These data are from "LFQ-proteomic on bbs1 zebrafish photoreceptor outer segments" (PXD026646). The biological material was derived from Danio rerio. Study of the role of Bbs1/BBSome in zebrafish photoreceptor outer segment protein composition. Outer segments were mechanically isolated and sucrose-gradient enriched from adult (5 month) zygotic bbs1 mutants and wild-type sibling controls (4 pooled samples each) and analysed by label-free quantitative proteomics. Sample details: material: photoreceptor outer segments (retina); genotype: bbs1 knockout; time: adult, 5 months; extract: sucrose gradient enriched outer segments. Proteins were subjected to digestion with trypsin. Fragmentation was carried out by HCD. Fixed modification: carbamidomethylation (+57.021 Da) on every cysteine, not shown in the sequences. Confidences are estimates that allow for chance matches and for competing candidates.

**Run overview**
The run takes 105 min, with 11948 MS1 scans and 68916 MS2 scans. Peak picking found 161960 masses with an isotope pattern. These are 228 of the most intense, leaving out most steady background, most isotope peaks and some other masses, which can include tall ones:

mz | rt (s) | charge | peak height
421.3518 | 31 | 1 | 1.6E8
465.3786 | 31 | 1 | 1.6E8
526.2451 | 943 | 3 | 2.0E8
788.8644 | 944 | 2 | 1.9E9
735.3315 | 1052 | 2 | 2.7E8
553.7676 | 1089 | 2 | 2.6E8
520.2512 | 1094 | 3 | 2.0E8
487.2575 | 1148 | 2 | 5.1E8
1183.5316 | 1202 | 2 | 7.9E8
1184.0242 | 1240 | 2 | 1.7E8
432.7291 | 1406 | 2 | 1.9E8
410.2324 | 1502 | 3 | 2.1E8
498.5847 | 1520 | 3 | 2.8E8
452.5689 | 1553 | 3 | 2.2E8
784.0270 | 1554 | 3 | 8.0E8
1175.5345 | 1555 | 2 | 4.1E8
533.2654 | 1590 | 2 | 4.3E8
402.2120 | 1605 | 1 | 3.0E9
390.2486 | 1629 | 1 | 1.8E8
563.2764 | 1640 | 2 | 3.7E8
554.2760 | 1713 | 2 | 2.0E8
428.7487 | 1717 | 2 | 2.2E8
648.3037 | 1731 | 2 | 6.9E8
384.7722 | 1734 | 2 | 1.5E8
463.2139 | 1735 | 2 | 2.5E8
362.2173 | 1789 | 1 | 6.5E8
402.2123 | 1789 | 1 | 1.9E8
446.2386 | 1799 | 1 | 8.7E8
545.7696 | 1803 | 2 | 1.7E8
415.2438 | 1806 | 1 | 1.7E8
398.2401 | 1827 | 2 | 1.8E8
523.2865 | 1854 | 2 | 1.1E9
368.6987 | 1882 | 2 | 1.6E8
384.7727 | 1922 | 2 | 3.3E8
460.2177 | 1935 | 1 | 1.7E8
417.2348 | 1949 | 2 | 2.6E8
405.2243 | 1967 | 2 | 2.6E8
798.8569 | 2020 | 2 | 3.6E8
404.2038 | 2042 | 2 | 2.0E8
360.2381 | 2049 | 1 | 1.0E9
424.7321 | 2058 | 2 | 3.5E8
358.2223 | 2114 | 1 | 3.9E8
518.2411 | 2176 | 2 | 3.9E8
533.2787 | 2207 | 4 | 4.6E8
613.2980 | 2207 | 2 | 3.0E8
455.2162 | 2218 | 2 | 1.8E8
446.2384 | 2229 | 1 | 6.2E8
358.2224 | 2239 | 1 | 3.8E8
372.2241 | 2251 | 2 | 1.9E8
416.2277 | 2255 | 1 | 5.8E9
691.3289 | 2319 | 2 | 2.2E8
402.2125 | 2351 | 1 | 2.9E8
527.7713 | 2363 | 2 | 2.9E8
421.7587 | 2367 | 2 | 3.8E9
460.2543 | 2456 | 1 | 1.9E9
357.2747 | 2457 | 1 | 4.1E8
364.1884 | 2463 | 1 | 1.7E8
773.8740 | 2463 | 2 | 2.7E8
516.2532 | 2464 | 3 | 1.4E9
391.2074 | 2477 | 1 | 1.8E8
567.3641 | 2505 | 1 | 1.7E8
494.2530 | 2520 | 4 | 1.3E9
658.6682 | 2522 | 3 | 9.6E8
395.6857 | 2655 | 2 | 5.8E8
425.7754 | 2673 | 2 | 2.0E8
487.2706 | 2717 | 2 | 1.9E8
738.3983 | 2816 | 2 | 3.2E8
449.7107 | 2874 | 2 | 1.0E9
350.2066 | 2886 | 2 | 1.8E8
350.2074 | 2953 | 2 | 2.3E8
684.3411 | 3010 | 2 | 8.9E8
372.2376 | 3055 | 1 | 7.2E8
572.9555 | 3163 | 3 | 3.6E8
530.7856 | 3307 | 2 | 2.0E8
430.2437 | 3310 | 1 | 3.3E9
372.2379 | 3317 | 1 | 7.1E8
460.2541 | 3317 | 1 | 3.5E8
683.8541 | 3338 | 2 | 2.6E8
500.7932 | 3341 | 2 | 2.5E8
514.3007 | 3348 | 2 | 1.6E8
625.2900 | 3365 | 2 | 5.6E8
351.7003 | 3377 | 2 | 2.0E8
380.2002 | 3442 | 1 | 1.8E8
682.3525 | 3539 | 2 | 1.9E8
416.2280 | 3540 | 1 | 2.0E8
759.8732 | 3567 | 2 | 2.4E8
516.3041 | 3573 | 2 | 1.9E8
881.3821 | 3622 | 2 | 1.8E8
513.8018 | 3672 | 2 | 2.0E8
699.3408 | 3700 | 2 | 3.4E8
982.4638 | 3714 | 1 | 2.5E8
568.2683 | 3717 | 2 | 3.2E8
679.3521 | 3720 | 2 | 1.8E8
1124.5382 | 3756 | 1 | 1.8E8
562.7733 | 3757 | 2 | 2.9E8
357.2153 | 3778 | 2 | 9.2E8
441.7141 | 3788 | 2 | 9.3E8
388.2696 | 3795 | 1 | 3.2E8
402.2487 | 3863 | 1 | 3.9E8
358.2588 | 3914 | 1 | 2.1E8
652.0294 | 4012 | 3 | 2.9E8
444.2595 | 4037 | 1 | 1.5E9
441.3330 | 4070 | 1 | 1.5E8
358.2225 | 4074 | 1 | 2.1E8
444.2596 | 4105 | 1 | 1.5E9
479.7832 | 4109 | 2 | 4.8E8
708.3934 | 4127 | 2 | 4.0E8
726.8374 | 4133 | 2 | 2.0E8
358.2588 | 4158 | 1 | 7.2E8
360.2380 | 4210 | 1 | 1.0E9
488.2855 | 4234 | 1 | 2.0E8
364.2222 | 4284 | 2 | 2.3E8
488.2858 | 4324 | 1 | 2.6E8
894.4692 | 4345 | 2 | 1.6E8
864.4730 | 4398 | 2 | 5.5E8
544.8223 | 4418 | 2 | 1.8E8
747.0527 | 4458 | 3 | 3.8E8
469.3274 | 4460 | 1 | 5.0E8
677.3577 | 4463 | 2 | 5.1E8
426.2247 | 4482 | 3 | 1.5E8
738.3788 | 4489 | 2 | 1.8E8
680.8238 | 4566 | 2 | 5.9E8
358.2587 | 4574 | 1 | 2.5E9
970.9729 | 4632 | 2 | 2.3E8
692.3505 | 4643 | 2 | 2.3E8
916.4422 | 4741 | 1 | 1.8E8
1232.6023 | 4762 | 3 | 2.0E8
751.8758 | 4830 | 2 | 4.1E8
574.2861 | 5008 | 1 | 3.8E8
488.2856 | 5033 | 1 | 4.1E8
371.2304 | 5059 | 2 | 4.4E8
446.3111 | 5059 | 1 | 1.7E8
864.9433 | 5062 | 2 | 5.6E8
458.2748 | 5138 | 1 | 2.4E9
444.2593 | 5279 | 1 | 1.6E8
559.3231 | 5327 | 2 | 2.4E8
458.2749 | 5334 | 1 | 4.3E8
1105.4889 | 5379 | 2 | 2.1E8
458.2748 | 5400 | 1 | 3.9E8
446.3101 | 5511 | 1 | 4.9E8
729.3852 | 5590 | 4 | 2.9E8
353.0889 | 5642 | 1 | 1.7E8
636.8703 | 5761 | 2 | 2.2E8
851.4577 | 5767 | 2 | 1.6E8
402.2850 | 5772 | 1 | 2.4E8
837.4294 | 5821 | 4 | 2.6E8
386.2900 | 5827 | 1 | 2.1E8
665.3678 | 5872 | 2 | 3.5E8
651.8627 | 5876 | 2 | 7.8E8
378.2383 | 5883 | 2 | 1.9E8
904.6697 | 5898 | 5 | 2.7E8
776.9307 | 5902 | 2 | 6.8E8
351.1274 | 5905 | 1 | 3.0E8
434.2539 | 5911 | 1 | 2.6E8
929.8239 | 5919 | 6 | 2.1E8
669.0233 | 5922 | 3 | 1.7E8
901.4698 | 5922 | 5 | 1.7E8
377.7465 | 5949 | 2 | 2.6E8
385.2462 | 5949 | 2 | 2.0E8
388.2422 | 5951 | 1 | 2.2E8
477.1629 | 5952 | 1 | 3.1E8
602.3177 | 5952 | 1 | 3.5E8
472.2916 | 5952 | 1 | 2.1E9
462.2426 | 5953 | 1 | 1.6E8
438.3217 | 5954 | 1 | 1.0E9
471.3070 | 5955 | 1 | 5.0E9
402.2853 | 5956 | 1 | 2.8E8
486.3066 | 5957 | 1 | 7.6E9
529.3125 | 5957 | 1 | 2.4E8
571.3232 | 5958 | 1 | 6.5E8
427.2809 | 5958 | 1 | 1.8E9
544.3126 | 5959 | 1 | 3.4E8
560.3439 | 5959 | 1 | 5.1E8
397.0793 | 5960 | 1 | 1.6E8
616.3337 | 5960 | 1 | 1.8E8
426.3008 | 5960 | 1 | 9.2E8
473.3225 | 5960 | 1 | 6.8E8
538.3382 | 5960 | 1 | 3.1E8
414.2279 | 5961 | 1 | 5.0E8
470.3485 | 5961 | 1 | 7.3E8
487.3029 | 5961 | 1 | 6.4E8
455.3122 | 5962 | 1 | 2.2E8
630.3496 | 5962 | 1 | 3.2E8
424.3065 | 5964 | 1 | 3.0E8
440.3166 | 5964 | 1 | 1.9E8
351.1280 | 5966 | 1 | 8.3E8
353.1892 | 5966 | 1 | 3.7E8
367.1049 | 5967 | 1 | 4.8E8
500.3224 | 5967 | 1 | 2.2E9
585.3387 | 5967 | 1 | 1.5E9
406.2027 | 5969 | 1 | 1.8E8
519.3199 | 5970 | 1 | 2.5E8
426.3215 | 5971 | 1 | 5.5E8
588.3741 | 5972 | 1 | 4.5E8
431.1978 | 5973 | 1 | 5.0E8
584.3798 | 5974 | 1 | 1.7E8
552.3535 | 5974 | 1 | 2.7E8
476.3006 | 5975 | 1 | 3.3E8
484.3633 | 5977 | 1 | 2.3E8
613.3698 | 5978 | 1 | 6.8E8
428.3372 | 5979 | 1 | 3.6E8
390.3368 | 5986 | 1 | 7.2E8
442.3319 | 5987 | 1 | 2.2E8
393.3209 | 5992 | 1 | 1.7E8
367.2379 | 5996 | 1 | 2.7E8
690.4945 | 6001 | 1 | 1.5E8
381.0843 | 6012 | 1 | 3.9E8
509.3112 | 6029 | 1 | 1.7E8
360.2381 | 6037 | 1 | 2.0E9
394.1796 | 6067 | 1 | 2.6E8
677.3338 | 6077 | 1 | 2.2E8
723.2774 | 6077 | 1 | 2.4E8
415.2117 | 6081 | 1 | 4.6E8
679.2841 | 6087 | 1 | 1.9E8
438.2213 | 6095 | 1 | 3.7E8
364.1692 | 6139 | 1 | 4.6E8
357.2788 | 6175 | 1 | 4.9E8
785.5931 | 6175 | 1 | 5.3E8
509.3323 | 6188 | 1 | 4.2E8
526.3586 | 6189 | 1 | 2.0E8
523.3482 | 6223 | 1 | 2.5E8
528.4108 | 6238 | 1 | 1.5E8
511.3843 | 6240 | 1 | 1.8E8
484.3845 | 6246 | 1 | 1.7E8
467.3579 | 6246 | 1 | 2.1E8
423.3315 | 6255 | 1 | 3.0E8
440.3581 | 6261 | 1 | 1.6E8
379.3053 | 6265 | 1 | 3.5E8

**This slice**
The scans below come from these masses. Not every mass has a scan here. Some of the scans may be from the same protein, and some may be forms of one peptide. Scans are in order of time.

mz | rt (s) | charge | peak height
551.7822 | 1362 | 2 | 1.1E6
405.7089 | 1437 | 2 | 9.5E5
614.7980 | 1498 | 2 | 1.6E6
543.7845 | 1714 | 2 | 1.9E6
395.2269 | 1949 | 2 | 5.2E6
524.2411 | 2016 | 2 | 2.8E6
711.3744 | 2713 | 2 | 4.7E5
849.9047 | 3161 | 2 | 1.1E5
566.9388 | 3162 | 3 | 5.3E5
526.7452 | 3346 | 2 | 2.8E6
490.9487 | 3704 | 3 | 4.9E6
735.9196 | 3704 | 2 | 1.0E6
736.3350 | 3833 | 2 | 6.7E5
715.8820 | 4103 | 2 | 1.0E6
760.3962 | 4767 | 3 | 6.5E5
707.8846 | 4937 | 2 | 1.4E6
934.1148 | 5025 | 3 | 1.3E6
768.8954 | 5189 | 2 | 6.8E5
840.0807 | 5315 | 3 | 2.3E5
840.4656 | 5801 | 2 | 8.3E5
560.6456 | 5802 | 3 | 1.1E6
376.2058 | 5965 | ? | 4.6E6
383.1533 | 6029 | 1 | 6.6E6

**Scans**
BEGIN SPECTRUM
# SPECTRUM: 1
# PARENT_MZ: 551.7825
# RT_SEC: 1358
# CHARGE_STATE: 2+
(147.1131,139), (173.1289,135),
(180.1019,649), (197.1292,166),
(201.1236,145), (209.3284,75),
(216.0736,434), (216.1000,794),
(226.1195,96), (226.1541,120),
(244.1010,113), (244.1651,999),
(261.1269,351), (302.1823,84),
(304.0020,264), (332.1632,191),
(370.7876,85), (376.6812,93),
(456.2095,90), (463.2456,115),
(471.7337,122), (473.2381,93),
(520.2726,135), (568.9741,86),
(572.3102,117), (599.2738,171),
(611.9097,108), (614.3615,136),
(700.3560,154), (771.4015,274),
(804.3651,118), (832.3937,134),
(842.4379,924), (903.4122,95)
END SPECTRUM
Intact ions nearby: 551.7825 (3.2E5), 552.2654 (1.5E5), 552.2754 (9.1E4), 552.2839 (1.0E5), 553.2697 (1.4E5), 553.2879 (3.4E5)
Peak identities:
y2	244.1651
y8	842.4379
b2	261.1269
y7	771.4015
b3	332.1632
b2-CH4SO	197.1292
y6	700.3560
y1	147.1131
y2-H2O	226.1541
y5	572.3102
y4	473.2381
y4-NH3	456.2095
Top candidate: IM(ox)AAQVNDPK (99%)

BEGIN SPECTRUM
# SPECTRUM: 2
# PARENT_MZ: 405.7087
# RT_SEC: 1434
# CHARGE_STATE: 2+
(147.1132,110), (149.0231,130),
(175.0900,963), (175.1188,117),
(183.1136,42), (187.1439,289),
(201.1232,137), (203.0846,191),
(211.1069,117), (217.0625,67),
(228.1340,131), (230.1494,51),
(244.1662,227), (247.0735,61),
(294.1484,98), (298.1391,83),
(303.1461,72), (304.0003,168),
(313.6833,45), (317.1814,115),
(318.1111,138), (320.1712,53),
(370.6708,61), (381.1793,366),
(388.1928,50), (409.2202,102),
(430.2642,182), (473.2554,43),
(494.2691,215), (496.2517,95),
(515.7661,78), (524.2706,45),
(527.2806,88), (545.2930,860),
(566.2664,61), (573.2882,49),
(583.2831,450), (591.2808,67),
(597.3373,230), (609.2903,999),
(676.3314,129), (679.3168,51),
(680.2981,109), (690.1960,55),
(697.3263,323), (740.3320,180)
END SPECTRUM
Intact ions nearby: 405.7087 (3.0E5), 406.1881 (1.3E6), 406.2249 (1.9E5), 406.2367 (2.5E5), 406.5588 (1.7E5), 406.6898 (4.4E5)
Peak identities:
y5	583.2831
y6	697.3263
b2	228.1340
b2-NH3	211.1069
y1	175.1188
y6-NH3	680.2981
y3	409.2202
y4	496.2517
b3-NH3	298.1391
y6-H2O	679.3168
Top candidate: LNSSFSR (90%)
Likely interfering peptide: AMDLSM(ox)K, charge 2, m/z 406.19; its peaks: y1 147.1132, b2 203.0846, y2 294.1484, b3 318.1111, y3 381.1793, y5 609.2903, y6 740.3320

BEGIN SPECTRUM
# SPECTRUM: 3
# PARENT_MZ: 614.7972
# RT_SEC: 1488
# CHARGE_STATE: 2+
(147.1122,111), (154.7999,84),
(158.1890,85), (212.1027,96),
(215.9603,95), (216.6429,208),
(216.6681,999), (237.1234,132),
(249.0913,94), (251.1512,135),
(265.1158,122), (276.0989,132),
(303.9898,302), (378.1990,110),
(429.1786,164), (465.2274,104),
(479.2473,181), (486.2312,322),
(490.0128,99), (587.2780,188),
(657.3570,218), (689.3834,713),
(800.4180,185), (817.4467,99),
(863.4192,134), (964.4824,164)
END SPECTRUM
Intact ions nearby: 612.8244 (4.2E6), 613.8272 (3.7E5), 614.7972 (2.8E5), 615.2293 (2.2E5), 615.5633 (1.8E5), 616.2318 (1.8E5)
Peak identities:
y7	689.3834
y8-NH3	800.4180
y5	479.2473
y9	964.4824
a2	237.1234
b2	265.1158
y1	147.1122
y4	378.1990
y8	817.4467
Top candidate: YTM(ox)QPLTGSSK (99%)

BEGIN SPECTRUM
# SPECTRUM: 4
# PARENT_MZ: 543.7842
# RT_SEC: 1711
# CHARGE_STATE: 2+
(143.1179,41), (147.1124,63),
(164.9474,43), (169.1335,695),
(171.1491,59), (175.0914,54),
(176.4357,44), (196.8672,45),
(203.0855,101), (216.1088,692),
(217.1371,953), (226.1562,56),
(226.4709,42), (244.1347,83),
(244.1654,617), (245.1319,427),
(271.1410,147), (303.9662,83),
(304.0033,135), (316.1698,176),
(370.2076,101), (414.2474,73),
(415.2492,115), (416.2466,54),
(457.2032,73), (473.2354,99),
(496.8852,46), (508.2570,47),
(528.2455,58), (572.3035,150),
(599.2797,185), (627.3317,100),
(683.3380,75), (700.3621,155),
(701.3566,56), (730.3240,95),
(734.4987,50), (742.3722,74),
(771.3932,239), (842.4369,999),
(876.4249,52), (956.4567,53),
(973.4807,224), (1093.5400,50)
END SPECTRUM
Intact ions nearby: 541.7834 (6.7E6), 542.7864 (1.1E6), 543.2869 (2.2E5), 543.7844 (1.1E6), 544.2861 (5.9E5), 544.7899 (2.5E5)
Relative to scan 1, the neutral mass is about 16.00 Da lighter. Shared peaks include scan 1's y1, y2, y4, y5, y6, y7 and y8. Moved by the same mass: that scan's b2 to 245.1319, b3 to 316.1698.
Peak identities:
y8	842.4369
a2	217.1371
y2	244.1654
b2	245.1319
y7	771.3932
y9	973.4807
b3	316.1698
y6	700.3621
y5	572.3035
AAQ internal	271.1410
MA internal	203.0855
AAQV internal	370.2076
y4	473.2354
y6-NH3	683.3380
QVND internal	457.2032
y1	147.1124
y2-H2O	226.1562
MA-CO internal	175.0914
y9-NH3	956.4567
Top candidate: IMAAQVNDPK (99%)

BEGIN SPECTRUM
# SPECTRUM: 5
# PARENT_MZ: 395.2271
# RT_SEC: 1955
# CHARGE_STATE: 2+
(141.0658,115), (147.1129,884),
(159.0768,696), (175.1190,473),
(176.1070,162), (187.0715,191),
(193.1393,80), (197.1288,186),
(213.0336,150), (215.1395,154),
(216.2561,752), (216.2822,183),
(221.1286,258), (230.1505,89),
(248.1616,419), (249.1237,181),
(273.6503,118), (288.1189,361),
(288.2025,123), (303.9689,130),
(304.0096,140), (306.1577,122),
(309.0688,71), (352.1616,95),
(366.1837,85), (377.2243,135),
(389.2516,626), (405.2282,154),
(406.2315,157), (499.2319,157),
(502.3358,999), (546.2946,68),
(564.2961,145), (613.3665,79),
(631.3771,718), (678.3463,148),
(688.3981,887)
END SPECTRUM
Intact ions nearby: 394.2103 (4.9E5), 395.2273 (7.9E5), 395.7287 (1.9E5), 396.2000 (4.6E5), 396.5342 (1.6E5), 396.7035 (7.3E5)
Peak identities:
y4	502.3358
y6	688.3981
y5	631.3771
b2	159.0768
y3	389.2516
y1	175.1190
b3	288.1189
GE internal	187.0715
IT-H2O internal	197.1288
IT internal	215.1395
y2	288.2025
b2-H2O	141.0658
y5-H2O	613.3665
Top candidate: TGEITLR (99%)

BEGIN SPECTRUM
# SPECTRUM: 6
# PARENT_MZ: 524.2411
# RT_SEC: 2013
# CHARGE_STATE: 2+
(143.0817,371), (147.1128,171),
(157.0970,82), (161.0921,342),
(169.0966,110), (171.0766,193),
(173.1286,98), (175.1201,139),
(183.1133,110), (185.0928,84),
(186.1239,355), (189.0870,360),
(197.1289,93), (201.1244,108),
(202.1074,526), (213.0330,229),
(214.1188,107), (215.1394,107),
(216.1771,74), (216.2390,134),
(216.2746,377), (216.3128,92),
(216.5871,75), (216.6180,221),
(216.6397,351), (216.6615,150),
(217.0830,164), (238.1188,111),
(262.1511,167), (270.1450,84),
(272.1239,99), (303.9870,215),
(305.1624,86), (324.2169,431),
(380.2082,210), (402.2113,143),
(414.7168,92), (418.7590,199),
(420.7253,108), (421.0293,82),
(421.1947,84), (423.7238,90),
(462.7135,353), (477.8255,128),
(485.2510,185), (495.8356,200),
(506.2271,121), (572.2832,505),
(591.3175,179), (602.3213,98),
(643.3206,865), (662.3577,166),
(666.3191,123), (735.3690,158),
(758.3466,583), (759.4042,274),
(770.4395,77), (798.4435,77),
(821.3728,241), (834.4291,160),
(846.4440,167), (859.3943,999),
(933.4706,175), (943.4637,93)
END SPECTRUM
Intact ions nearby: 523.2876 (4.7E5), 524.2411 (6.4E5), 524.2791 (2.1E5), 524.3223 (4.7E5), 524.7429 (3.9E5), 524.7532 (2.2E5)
Peak identities:
y7	859.3943
y5	643.3206
y6	758.3466
y4	572.2832
b2	189.0870
a2	161.0921
b2-H2O	171.0766
y3	485.2510
y1	175.1201
b3-H2O	272.1239
y2-NH3	305.1624
y7-H2O++	421.1947
Top candidate: STTDASYFR (99%)

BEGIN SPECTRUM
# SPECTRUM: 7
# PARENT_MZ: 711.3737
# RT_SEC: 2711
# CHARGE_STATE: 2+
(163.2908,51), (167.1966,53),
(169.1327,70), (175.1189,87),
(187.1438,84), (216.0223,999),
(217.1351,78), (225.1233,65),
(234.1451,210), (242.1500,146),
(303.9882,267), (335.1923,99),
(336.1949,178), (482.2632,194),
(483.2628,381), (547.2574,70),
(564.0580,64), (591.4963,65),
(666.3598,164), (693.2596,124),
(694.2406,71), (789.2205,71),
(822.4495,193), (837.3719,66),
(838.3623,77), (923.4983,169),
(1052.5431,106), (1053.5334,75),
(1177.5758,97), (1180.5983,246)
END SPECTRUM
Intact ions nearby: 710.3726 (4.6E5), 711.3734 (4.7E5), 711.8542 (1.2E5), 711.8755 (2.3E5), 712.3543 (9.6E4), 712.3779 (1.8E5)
Peak identities:
y11	1180.5983
y8	822.4495
y9	923.4983
y6	666.3598
b2	242.1500
y10	1052.5431
y1	175.1189
b2-NH3	225.1233
Top candidate: LQQETGVSTGFVR (99%)

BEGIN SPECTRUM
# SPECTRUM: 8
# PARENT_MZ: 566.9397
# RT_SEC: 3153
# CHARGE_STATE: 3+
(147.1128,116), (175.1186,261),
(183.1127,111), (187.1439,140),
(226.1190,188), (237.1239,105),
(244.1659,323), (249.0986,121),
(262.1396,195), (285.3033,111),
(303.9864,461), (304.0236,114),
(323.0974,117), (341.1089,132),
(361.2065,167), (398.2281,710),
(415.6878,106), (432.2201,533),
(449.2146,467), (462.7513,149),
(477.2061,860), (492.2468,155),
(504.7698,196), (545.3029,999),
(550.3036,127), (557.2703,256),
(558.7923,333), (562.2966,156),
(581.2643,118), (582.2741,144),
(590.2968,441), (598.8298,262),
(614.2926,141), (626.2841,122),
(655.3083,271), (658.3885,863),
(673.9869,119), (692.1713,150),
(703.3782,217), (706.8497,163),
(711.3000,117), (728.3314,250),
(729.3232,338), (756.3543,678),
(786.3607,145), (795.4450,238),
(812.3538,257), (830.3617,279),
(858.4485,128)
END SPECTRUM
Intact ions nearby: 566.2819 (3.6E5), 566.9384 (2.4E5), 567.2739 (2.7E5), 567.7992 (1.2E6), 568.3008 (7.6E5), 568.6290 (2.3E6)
Peak identities:
y6	756.3543
b7	729.3232
b8	830.3617
y5	655.3083
b8-H2O	812.3538
b5	557.2703
y2	262.1396
y3	361.2065
y4	492.2468
b6	614.2926
b7-H2O	711.3000
y1	147.1128
b8++	415.6878
Top candidate: ARDVDGDTITYMVDK (99%)

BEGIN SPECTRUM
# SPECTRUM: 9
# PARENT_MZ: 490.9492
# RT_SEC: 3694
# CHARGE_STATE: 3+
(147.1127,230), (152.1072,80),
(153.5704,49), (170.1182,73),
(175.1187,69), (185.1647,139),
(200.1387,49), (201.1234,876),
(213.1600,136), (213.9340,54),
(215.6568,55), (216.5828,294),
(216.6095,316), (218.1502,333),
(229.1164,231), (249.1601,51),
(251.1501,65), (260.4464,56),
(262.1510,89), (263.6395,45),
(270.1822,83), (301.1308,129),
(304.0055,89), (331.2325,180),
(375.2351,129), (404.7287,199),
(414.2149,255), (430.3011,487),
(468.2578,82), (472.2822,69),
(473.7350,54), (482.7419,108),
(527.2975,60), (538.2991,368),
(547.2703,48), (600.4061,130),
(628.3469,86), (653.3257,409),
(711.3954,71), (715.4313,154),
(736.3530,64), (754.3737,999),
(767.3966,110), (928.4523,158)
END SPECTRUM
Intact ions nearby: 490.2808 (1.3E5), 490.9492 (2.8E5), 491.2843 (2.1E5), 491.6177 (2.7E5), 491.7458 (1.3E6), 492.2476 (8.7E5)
Peak identities:
y2-NH3	201.1234
y4	430.3011
y2	218.1502
b3	414.2149
y1	147.1127
y3	331.2325
b8	928.4523
y7	715.4313
y6	600.4061
b5	628.3469
GIV internal	270.1822
b4	527.2975
y4++	215.6568
a2	249.1601
y2-H2O	200.1387
Top candidate: LYHITQDGIVIAK (99%)

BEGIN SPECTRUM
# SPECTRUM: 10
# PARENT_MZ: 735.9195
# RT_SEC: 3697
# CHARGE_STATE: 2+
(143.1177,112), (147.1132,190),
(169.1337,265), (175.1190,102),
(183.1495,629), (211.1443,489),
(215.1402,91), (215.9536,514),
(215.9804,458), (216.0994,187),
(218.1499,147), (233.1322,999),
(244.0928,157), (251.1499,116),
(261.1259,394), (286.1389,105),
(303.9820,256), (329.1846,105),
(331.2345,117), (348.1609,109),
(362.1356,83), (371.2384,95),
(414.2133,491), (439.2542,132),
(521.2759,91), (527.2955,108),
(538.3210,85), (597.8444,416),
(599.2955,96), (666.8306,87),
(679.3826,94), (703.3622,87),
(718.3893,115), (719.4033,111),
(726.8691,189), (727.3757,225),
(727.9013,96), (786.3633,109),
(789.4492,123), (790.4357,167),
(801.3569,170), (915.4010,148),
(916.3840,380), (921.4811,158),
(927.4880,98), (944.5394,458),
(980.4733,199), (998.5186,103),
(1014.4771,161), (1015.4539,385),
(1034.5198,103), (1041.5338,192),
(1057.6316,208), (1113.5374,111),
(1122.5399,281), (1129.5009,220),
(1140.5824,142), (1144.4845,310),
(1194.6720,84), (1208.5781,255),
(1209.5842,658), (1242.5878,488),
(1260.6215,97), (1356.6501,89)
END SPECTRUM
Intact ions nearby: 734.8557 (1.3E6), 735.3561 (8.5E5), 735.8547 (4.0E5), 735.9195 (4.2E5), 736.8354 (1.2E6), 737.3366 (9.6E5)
The same neutral mass as scan 9, at another charge and at about the same time. Recurring here: that scan's b3, b4, y1, y2 and y3.
Peak identities:
b3	414.2133
y9	944.5394
y11++	597.8444
y10	1057.6316
b9	1041.5338
y1	147.1132
y2	218.1499
b10	1140.5824
y3	331.2345
b4	527.2955
y12++	679.3826
b9++	521.2759
y11	1194.6720
Top candidate: LYHITQDGIVIAK (99%)
Likely interfering peptide: SAGLEVDSDFGGYR, charge 2, m/z 736.84; its peaks: y1 175.1190, b3 216.0994, b4 329.1846, y5 599.2955, y7 801.3569, y8 916.3840, y9 1015.4539, y10 1144.4845

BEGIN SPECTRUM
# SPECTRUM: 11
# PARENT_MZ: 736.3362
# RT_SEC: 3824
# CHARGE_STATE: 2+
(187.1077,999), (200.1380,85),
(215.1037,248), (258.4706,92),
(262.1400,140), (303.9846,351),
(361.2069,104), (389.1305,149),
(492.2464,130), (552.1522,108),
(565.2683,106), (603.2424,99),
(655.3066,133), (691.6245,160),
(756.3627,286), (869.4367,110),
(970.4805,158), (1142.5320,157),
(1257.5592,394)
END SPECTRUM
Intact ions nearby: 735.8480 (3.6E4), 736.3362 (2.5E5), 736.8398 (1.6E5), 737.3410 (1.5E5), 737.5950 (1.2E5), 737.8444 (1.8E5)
Against scan 8, this peptide measures about 227.14 Da lighter. Recurring here: that scan's y2, y3, y4, y5 and y6.
Peak identities:
a2	187.1077
y11	1257.5592
y6	756.3627
b2	215.1037
y8	970.4805
y10	1142.5320
DGDT internal	389.1305
y2	262.1400
y5	655.3066
y4	492.2464
y7	869.4367
y3	361.2069
Top candidate: DVDGDTITYMVDK (99%)

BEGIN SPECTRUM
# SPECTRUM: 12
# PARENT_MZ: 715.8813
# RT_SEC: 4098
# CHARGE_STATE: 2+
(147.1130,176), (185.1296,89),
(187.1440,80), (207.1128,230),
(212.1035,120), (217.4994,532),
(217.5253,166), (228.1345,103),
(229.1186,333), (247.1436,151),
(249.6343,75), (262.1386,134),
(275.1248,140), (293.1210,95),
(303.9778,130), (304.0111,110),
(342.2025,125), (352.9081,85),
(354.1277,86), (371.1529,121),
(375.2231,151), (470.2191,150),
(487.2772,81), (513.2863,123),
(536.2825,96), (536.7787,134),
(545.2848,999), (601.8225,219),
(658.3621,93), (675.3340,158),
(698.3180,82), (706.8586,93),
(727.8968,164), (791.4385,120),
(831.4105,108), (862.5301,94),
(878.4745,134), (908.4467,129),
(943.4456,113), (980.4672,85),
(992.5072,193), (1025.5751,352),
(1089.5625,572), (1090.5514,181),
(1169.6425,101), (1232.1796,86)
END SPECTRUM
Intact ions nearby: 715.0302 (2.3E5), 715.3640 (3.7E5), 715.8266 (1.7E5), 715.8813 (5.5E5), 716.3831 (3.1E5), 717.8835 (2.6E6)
Peak identities:
y10++	545.2848
y10	1089.5625
b2	229.1186
y11++	601.8225
y9	992.5072
y1	147.1130
y3	375.2231
y8	878.4745
y10-NH3++	536.7787
y2	262.1386
b3	342.2025
y10-CH4SO++	513.2863
PN internal	212.1035
y7	791.4385
b9	943.4456
b11	1169.6425
y10-H2O++	536.2825
Top candidate: IDLPNSGM(ox)VILDK (99%)

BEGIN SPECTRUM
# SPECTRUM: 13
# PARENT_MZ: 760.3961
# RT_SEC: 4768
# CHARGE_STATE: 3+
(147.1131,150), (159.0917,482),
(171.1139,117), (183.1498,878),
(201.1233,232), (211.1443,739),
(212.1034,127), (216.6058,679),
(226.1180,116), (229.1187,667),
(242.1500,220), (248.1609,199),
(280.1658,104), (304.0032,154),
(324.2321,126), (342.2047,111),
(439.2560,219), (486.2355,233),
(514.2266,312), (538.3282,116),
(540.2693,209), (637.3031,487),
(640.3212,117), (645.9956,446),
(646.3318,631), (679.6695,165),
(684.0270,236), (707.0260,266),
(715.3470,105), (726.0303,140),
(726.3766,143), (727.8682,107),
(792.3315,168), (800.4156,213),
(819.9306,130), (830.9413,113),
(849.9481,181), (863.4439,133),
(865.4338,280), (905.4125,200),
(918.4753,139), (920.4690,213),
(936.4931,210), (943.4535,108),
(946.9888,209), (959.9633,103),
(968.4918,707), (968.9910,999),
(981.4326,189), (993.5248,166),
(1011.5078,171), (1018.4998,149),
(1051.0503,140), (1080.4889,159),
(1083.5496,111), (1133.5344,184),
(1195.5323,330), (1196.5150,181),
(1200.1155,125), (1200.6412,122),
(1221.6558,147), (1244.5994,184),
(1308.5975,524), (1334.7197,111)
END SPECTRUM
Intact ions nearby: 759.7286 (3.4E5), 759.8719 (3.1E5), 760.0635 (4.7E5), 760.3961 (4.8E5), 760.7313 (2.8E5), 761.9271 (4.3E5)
Peak identities:
y17++ isotope	968.9910
y17++	968.4918
b2	229.1187
y17+++ isotope	646.3318
y17+++	645.9956
y7	865.4338
a2	201.1233
b4	439.2560
y17-CH4SO++	936.4931
y4	540.2693
y2	248.1609
y8	993.5248
y1	147.1131
y10	1221.6558
b6	640.3212
b3	342.2047
y11	1334.7197
b9	943.4535
Top candidate: IDLPNSGM(ox)VILDKPLDYETK as its M+2 isotope (99%)

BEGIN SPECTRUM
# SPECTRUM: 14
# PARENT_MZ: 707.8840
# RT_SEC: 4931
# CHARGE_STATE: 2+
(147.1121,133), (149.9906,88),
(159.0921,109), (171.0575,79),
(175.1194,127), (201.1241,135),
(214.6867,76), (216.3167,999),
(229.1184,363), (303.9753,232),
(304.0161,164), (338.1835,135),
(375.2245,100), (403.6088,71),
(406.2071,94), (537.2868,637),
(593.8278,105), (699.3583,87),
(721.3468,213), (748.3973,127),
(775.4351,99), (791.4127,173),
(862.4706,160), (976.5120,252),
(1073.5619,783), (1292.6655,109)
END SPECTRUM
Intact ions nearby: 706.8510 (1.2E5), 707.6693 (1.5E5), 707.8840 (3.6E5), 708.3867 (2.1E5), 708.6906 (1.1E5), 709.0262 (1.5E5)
Relative to scan 12, this peptide measures about 15.99 Da lighter. The peaks in common include that scan's b2, y1 and y3. Moved by the same mass, divided by the ion's charge: scan 12's y7 to 775.4351, y8 to 862.4706, y9 to 976.5120, y10 to 1073.5619, y10++ to 537.2868.
Peak identities:
y10	1073.5619
y10++	537.2868
b2	229.1184
y9	976.5120
y8	862.4706
a2	201.1241
y1	147.1121
y11++	593.8278
y3	375.2245
y7	775.4351
Top candidate: IDLPNSGMVILDK (99%)

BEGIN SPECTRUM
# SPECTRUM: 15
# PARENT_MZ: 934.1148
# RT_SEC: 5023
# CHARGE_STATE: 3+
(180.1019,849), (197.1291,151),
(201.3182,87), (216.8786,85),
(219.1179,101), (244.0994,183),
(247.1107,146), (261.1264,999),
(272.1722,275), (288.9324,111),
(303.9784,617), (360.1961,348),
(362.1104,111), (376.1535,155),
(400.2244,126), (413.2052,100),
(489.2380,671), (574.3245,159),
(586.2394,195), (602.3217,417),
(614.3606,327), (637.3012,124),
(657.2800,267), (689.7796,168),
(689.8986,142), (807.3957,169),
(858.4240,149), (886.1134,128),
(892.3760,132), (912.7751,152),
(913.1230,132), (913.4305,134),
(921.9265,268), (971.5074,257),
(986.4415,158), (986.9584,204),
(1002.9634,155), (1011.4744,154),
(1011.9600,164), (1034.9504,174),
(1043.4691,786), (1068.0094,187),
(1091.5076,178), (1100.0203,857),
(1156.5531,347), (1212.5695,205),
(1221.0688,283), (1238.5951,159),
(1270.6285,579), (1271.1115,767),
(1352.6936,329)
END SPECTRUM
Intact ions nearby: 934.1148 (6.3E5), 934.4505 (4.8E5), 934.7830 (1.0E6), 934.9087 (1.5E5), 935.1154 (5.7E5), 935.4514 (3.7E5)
Peak identities:
b2	261.1264
y18++	1100.0203
y17++	1043.4691
b4	489.2380
y21++	1270.6285
b5	602.3217
b3	360.1961
y19++	1156.5531
y11	1352.6936
y5	614.3606
y20++	1221.0688
y2	272.1722
y15++	921.9265
y8	971.5074
y20-NH3++	1212.5695
y18-CH4SO++	1068.0094
y18-NH3++	1091.5076
y17-NH3++	1034.9504
y13++	807.3957
a5	574.3245
y16++	986.4415
M(ox)VE internal	376.1535
y17-CH4SO++	1011.4744
precursor-CH4SO+++	912.7751
b2-CH4SO	197.1291
y7	858.4240
M(ox)V internal	247.1107
y3	400.2244
M(ox)V-CO internal	219.1179
Top candidate: IM(ox)VEILNENDNM(ox)PHFIEDTIQPR (99%)

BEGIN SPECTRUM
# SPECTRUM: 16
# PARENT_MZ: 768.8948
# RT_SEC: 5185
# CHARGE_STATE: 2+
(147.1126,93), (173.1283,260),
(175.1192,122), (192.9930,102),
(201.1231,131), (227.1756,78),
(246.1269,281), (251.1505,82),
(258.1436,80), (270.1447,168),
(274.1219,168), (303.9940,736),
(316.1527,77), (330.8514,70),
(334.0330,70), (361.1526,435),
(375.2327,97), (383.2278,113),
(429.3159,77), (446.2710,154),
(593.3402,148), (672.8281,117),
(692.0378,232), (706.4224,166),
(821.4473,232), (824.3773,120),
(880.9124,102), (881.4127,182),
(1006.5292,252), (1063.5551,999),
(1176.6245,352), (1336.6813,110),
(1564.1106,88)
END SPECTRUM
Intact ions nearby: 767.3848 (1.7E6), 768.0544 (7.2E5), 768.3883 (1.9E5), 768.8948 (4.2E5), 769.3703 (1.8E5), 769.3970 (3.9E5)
Peak identities:
y10	1063.5551
b3	361.1526
y11	1176.6245
LC-CO internal	246.1269
a2	173.1283
y9	1006.5292
y7	821.4473
LC internal	274.1219
y6	706.4224
y4	446.2710
y5	593.3402
b2	201.1231
y1	175.1192
y12	1336.6813
y3	375.2327
Top candidate: SLCLGGQDIFATVR (99%)

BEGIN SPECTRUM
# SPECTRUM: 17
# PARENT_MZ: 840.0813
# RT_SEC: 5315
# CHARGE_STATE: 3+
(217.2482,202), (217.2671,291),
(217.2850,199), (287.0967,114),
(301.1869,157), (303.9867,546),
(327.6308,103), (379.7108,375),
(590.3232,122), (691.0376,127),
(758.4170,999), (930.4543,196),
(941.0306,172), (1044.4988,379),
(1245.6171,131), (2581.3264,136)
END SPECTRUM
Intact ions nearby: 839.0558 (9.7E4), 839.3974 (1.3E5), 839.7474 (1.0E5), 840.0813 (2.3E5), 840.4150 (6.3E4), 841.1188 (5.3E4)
Peak identities:
y8	758.4170
y11	1044.4988
y8++	379.7108
y10	930.4543
y6	590.3232
NGD internal	287.0967
Top candidate: ENSPTGEFIANLSINGDPAGASSIR as its M+1 isotope (60%)

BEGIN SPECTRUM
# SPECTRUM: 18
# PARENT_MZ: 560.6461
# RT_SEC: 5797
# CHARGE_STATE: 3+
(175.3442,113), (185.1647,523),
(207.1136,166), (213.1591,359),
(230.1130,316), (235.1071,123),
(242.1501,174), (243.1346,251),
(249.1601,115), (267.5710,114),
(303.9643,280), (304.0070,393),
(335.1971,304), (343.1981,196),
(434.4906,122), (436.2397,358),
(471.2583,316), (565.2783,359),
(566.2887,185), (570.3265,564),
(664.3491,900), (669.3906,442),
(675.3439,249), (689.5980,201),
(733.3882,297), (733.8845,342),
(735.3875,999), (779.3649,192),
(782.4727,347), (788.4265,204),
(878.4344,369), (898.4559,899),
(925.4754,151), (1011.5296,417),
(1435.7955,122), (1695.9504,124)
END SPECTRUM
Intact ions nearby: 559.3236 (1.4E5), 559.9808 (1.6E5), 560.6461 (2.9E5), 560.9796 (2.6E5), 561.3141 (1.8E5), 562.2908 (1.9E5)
Peak identities:
y7	735.3875
y6	664.3491
y8	898.4559
b5	570.3265
VI-CO internal	185.1647
b6	669.3906
y9	1011.5296
y5	565.2783
VI internal	213.1591
y4	436.2397
b7	782.4727
b4	471.2583
b2	230.1130
y3	335.1971
b3	343.1981
QL internal	242.1501
YA-CO internal	207.1136
YA internal	235.1071
Top candidate: TQLQVVIYAVETSTK (99%)

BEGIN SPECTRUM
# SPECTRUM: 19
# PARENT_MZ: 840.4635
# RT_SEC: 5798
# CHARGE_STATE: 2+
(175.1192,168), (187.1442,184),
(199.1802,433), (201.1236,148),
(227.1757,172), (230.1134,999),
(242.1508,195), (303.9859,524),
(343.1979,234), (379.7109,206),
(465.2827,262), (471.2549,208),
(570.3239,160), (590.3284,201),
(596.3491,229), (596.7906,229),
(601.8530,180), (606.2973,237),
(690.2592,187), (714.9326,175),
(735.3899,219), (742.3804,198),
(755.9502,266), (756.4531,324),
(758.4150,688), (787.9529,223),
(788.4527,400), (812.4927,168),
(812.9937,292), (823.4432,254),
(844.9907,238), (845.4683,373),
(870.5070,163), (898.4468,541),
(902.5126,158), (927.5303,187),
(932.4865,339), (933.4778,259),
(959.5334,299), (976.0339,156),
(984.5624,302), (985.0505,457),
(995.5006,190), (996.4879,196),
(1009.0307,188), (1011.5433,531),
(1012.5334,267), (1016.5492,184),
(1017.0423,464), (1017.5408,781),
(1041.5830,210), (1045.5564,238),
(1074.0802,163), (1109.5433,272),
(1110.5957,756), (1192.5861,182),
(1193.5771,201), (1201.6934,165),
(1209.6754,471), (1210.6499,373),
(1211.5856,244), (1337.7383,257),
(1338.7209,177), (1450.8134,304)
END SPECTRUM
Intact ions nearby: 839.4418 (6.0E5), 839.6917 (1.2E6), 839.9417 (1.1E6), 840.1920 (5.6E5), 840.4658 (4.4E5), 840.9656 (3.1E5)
The same neutral mass as scan 18, at another charge and at about the same time. The peaks in common include that scan's b2, b3, b4, b5, y7, y8 and y9.
Peak identities:
b2	230.1134
y10	1110.5957
y8	898.4468
y9	1011.5433
y11	1209.6754
y13	1450.8134
y12	1337.7383
b3	343.1979
y7	735.3899
b4	471.2549
b8-H2O	927.5303
b5	570.3239
Top candidate: TQLQVVIYAVETSTK (99%)

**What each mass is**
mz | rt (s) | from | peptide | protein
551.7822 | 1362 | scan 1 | IM(ox)AAQVNDPK | cdhr5-rs
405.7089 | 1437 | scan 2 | LNSSFSR | cdhr5-rs
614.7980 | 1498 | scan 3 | YTM(ox)QPLTGSSK | cdhr5-rs
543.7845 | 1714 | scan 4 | IMAAQVNDPK | cdhr5-rs
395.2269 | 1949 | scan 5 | TGEITLR | cdhr5-rs
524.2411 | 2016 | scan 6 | STTDASYFR | cdhr5-rs
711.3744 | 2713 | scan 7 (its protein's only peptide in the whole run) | LQQETGVSTGFVR | pdpr (rests on one peptide)
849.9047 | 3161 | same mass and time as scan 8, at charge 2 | ARDVDGDTITYMVDK | cdhr5-rs
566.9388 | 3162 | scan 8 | ARDVDGDTITYMVDK | cdhr5-rs
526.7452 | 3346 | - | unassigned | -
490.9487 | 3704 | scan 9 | LYHITQDGIVIAK | cdhr5-rs
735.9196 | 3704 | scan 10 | LYHITQDGIVIAK | cdhr5-rs
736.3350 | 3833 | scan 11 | DVDGDTITYMVDK | cdhr5-rs
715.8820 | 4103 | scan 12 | IDLPNSGM(ox)VILDK | cdhr5-rs
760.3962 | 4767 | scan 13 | IDLPNSGM(ox)VILDKPLDYETK as its M+2 isotope | cdhr5-rs
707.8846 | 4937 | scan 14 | IDLPNSGMVILDK | cdhr5-rs
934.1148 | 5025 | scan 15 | IM(ox)VEILNENDNM(ox)PHFIEDTIQPR | cdhr5-rs
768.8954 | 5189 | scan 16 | SLCLGGQDIFATVR | cdhr5-rs
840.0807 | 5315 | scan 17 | ENSPTGEFIANLSINGDPAGASSIR as its M+1 isotope (uncertain) | cdhr5-rs, if the peptide is right
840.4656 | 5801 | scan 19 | TQLQVVIYAVETSTK | cdhr5-rs
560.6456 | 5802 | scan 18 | TQLQVVIYAVETSTK | cdhr5-rs
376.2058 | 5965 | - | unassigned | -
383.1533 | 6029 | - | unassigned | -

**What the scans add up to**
- Scans 1, 2, 3, 4, 5, 6, 8, 9, 10, 11, 12, 13, 14, 15, 16, 18 and 19: 13 peptides of Cadherin-related family member 5 isoform X2 (cdhr5-rs, A0A8M3AYT5). These scans cover residues 24-37, 82-88, 117-139, 156-214, 309-315, 331-340 and 407-430 of its 758 residues. Scan 17 may belong here too.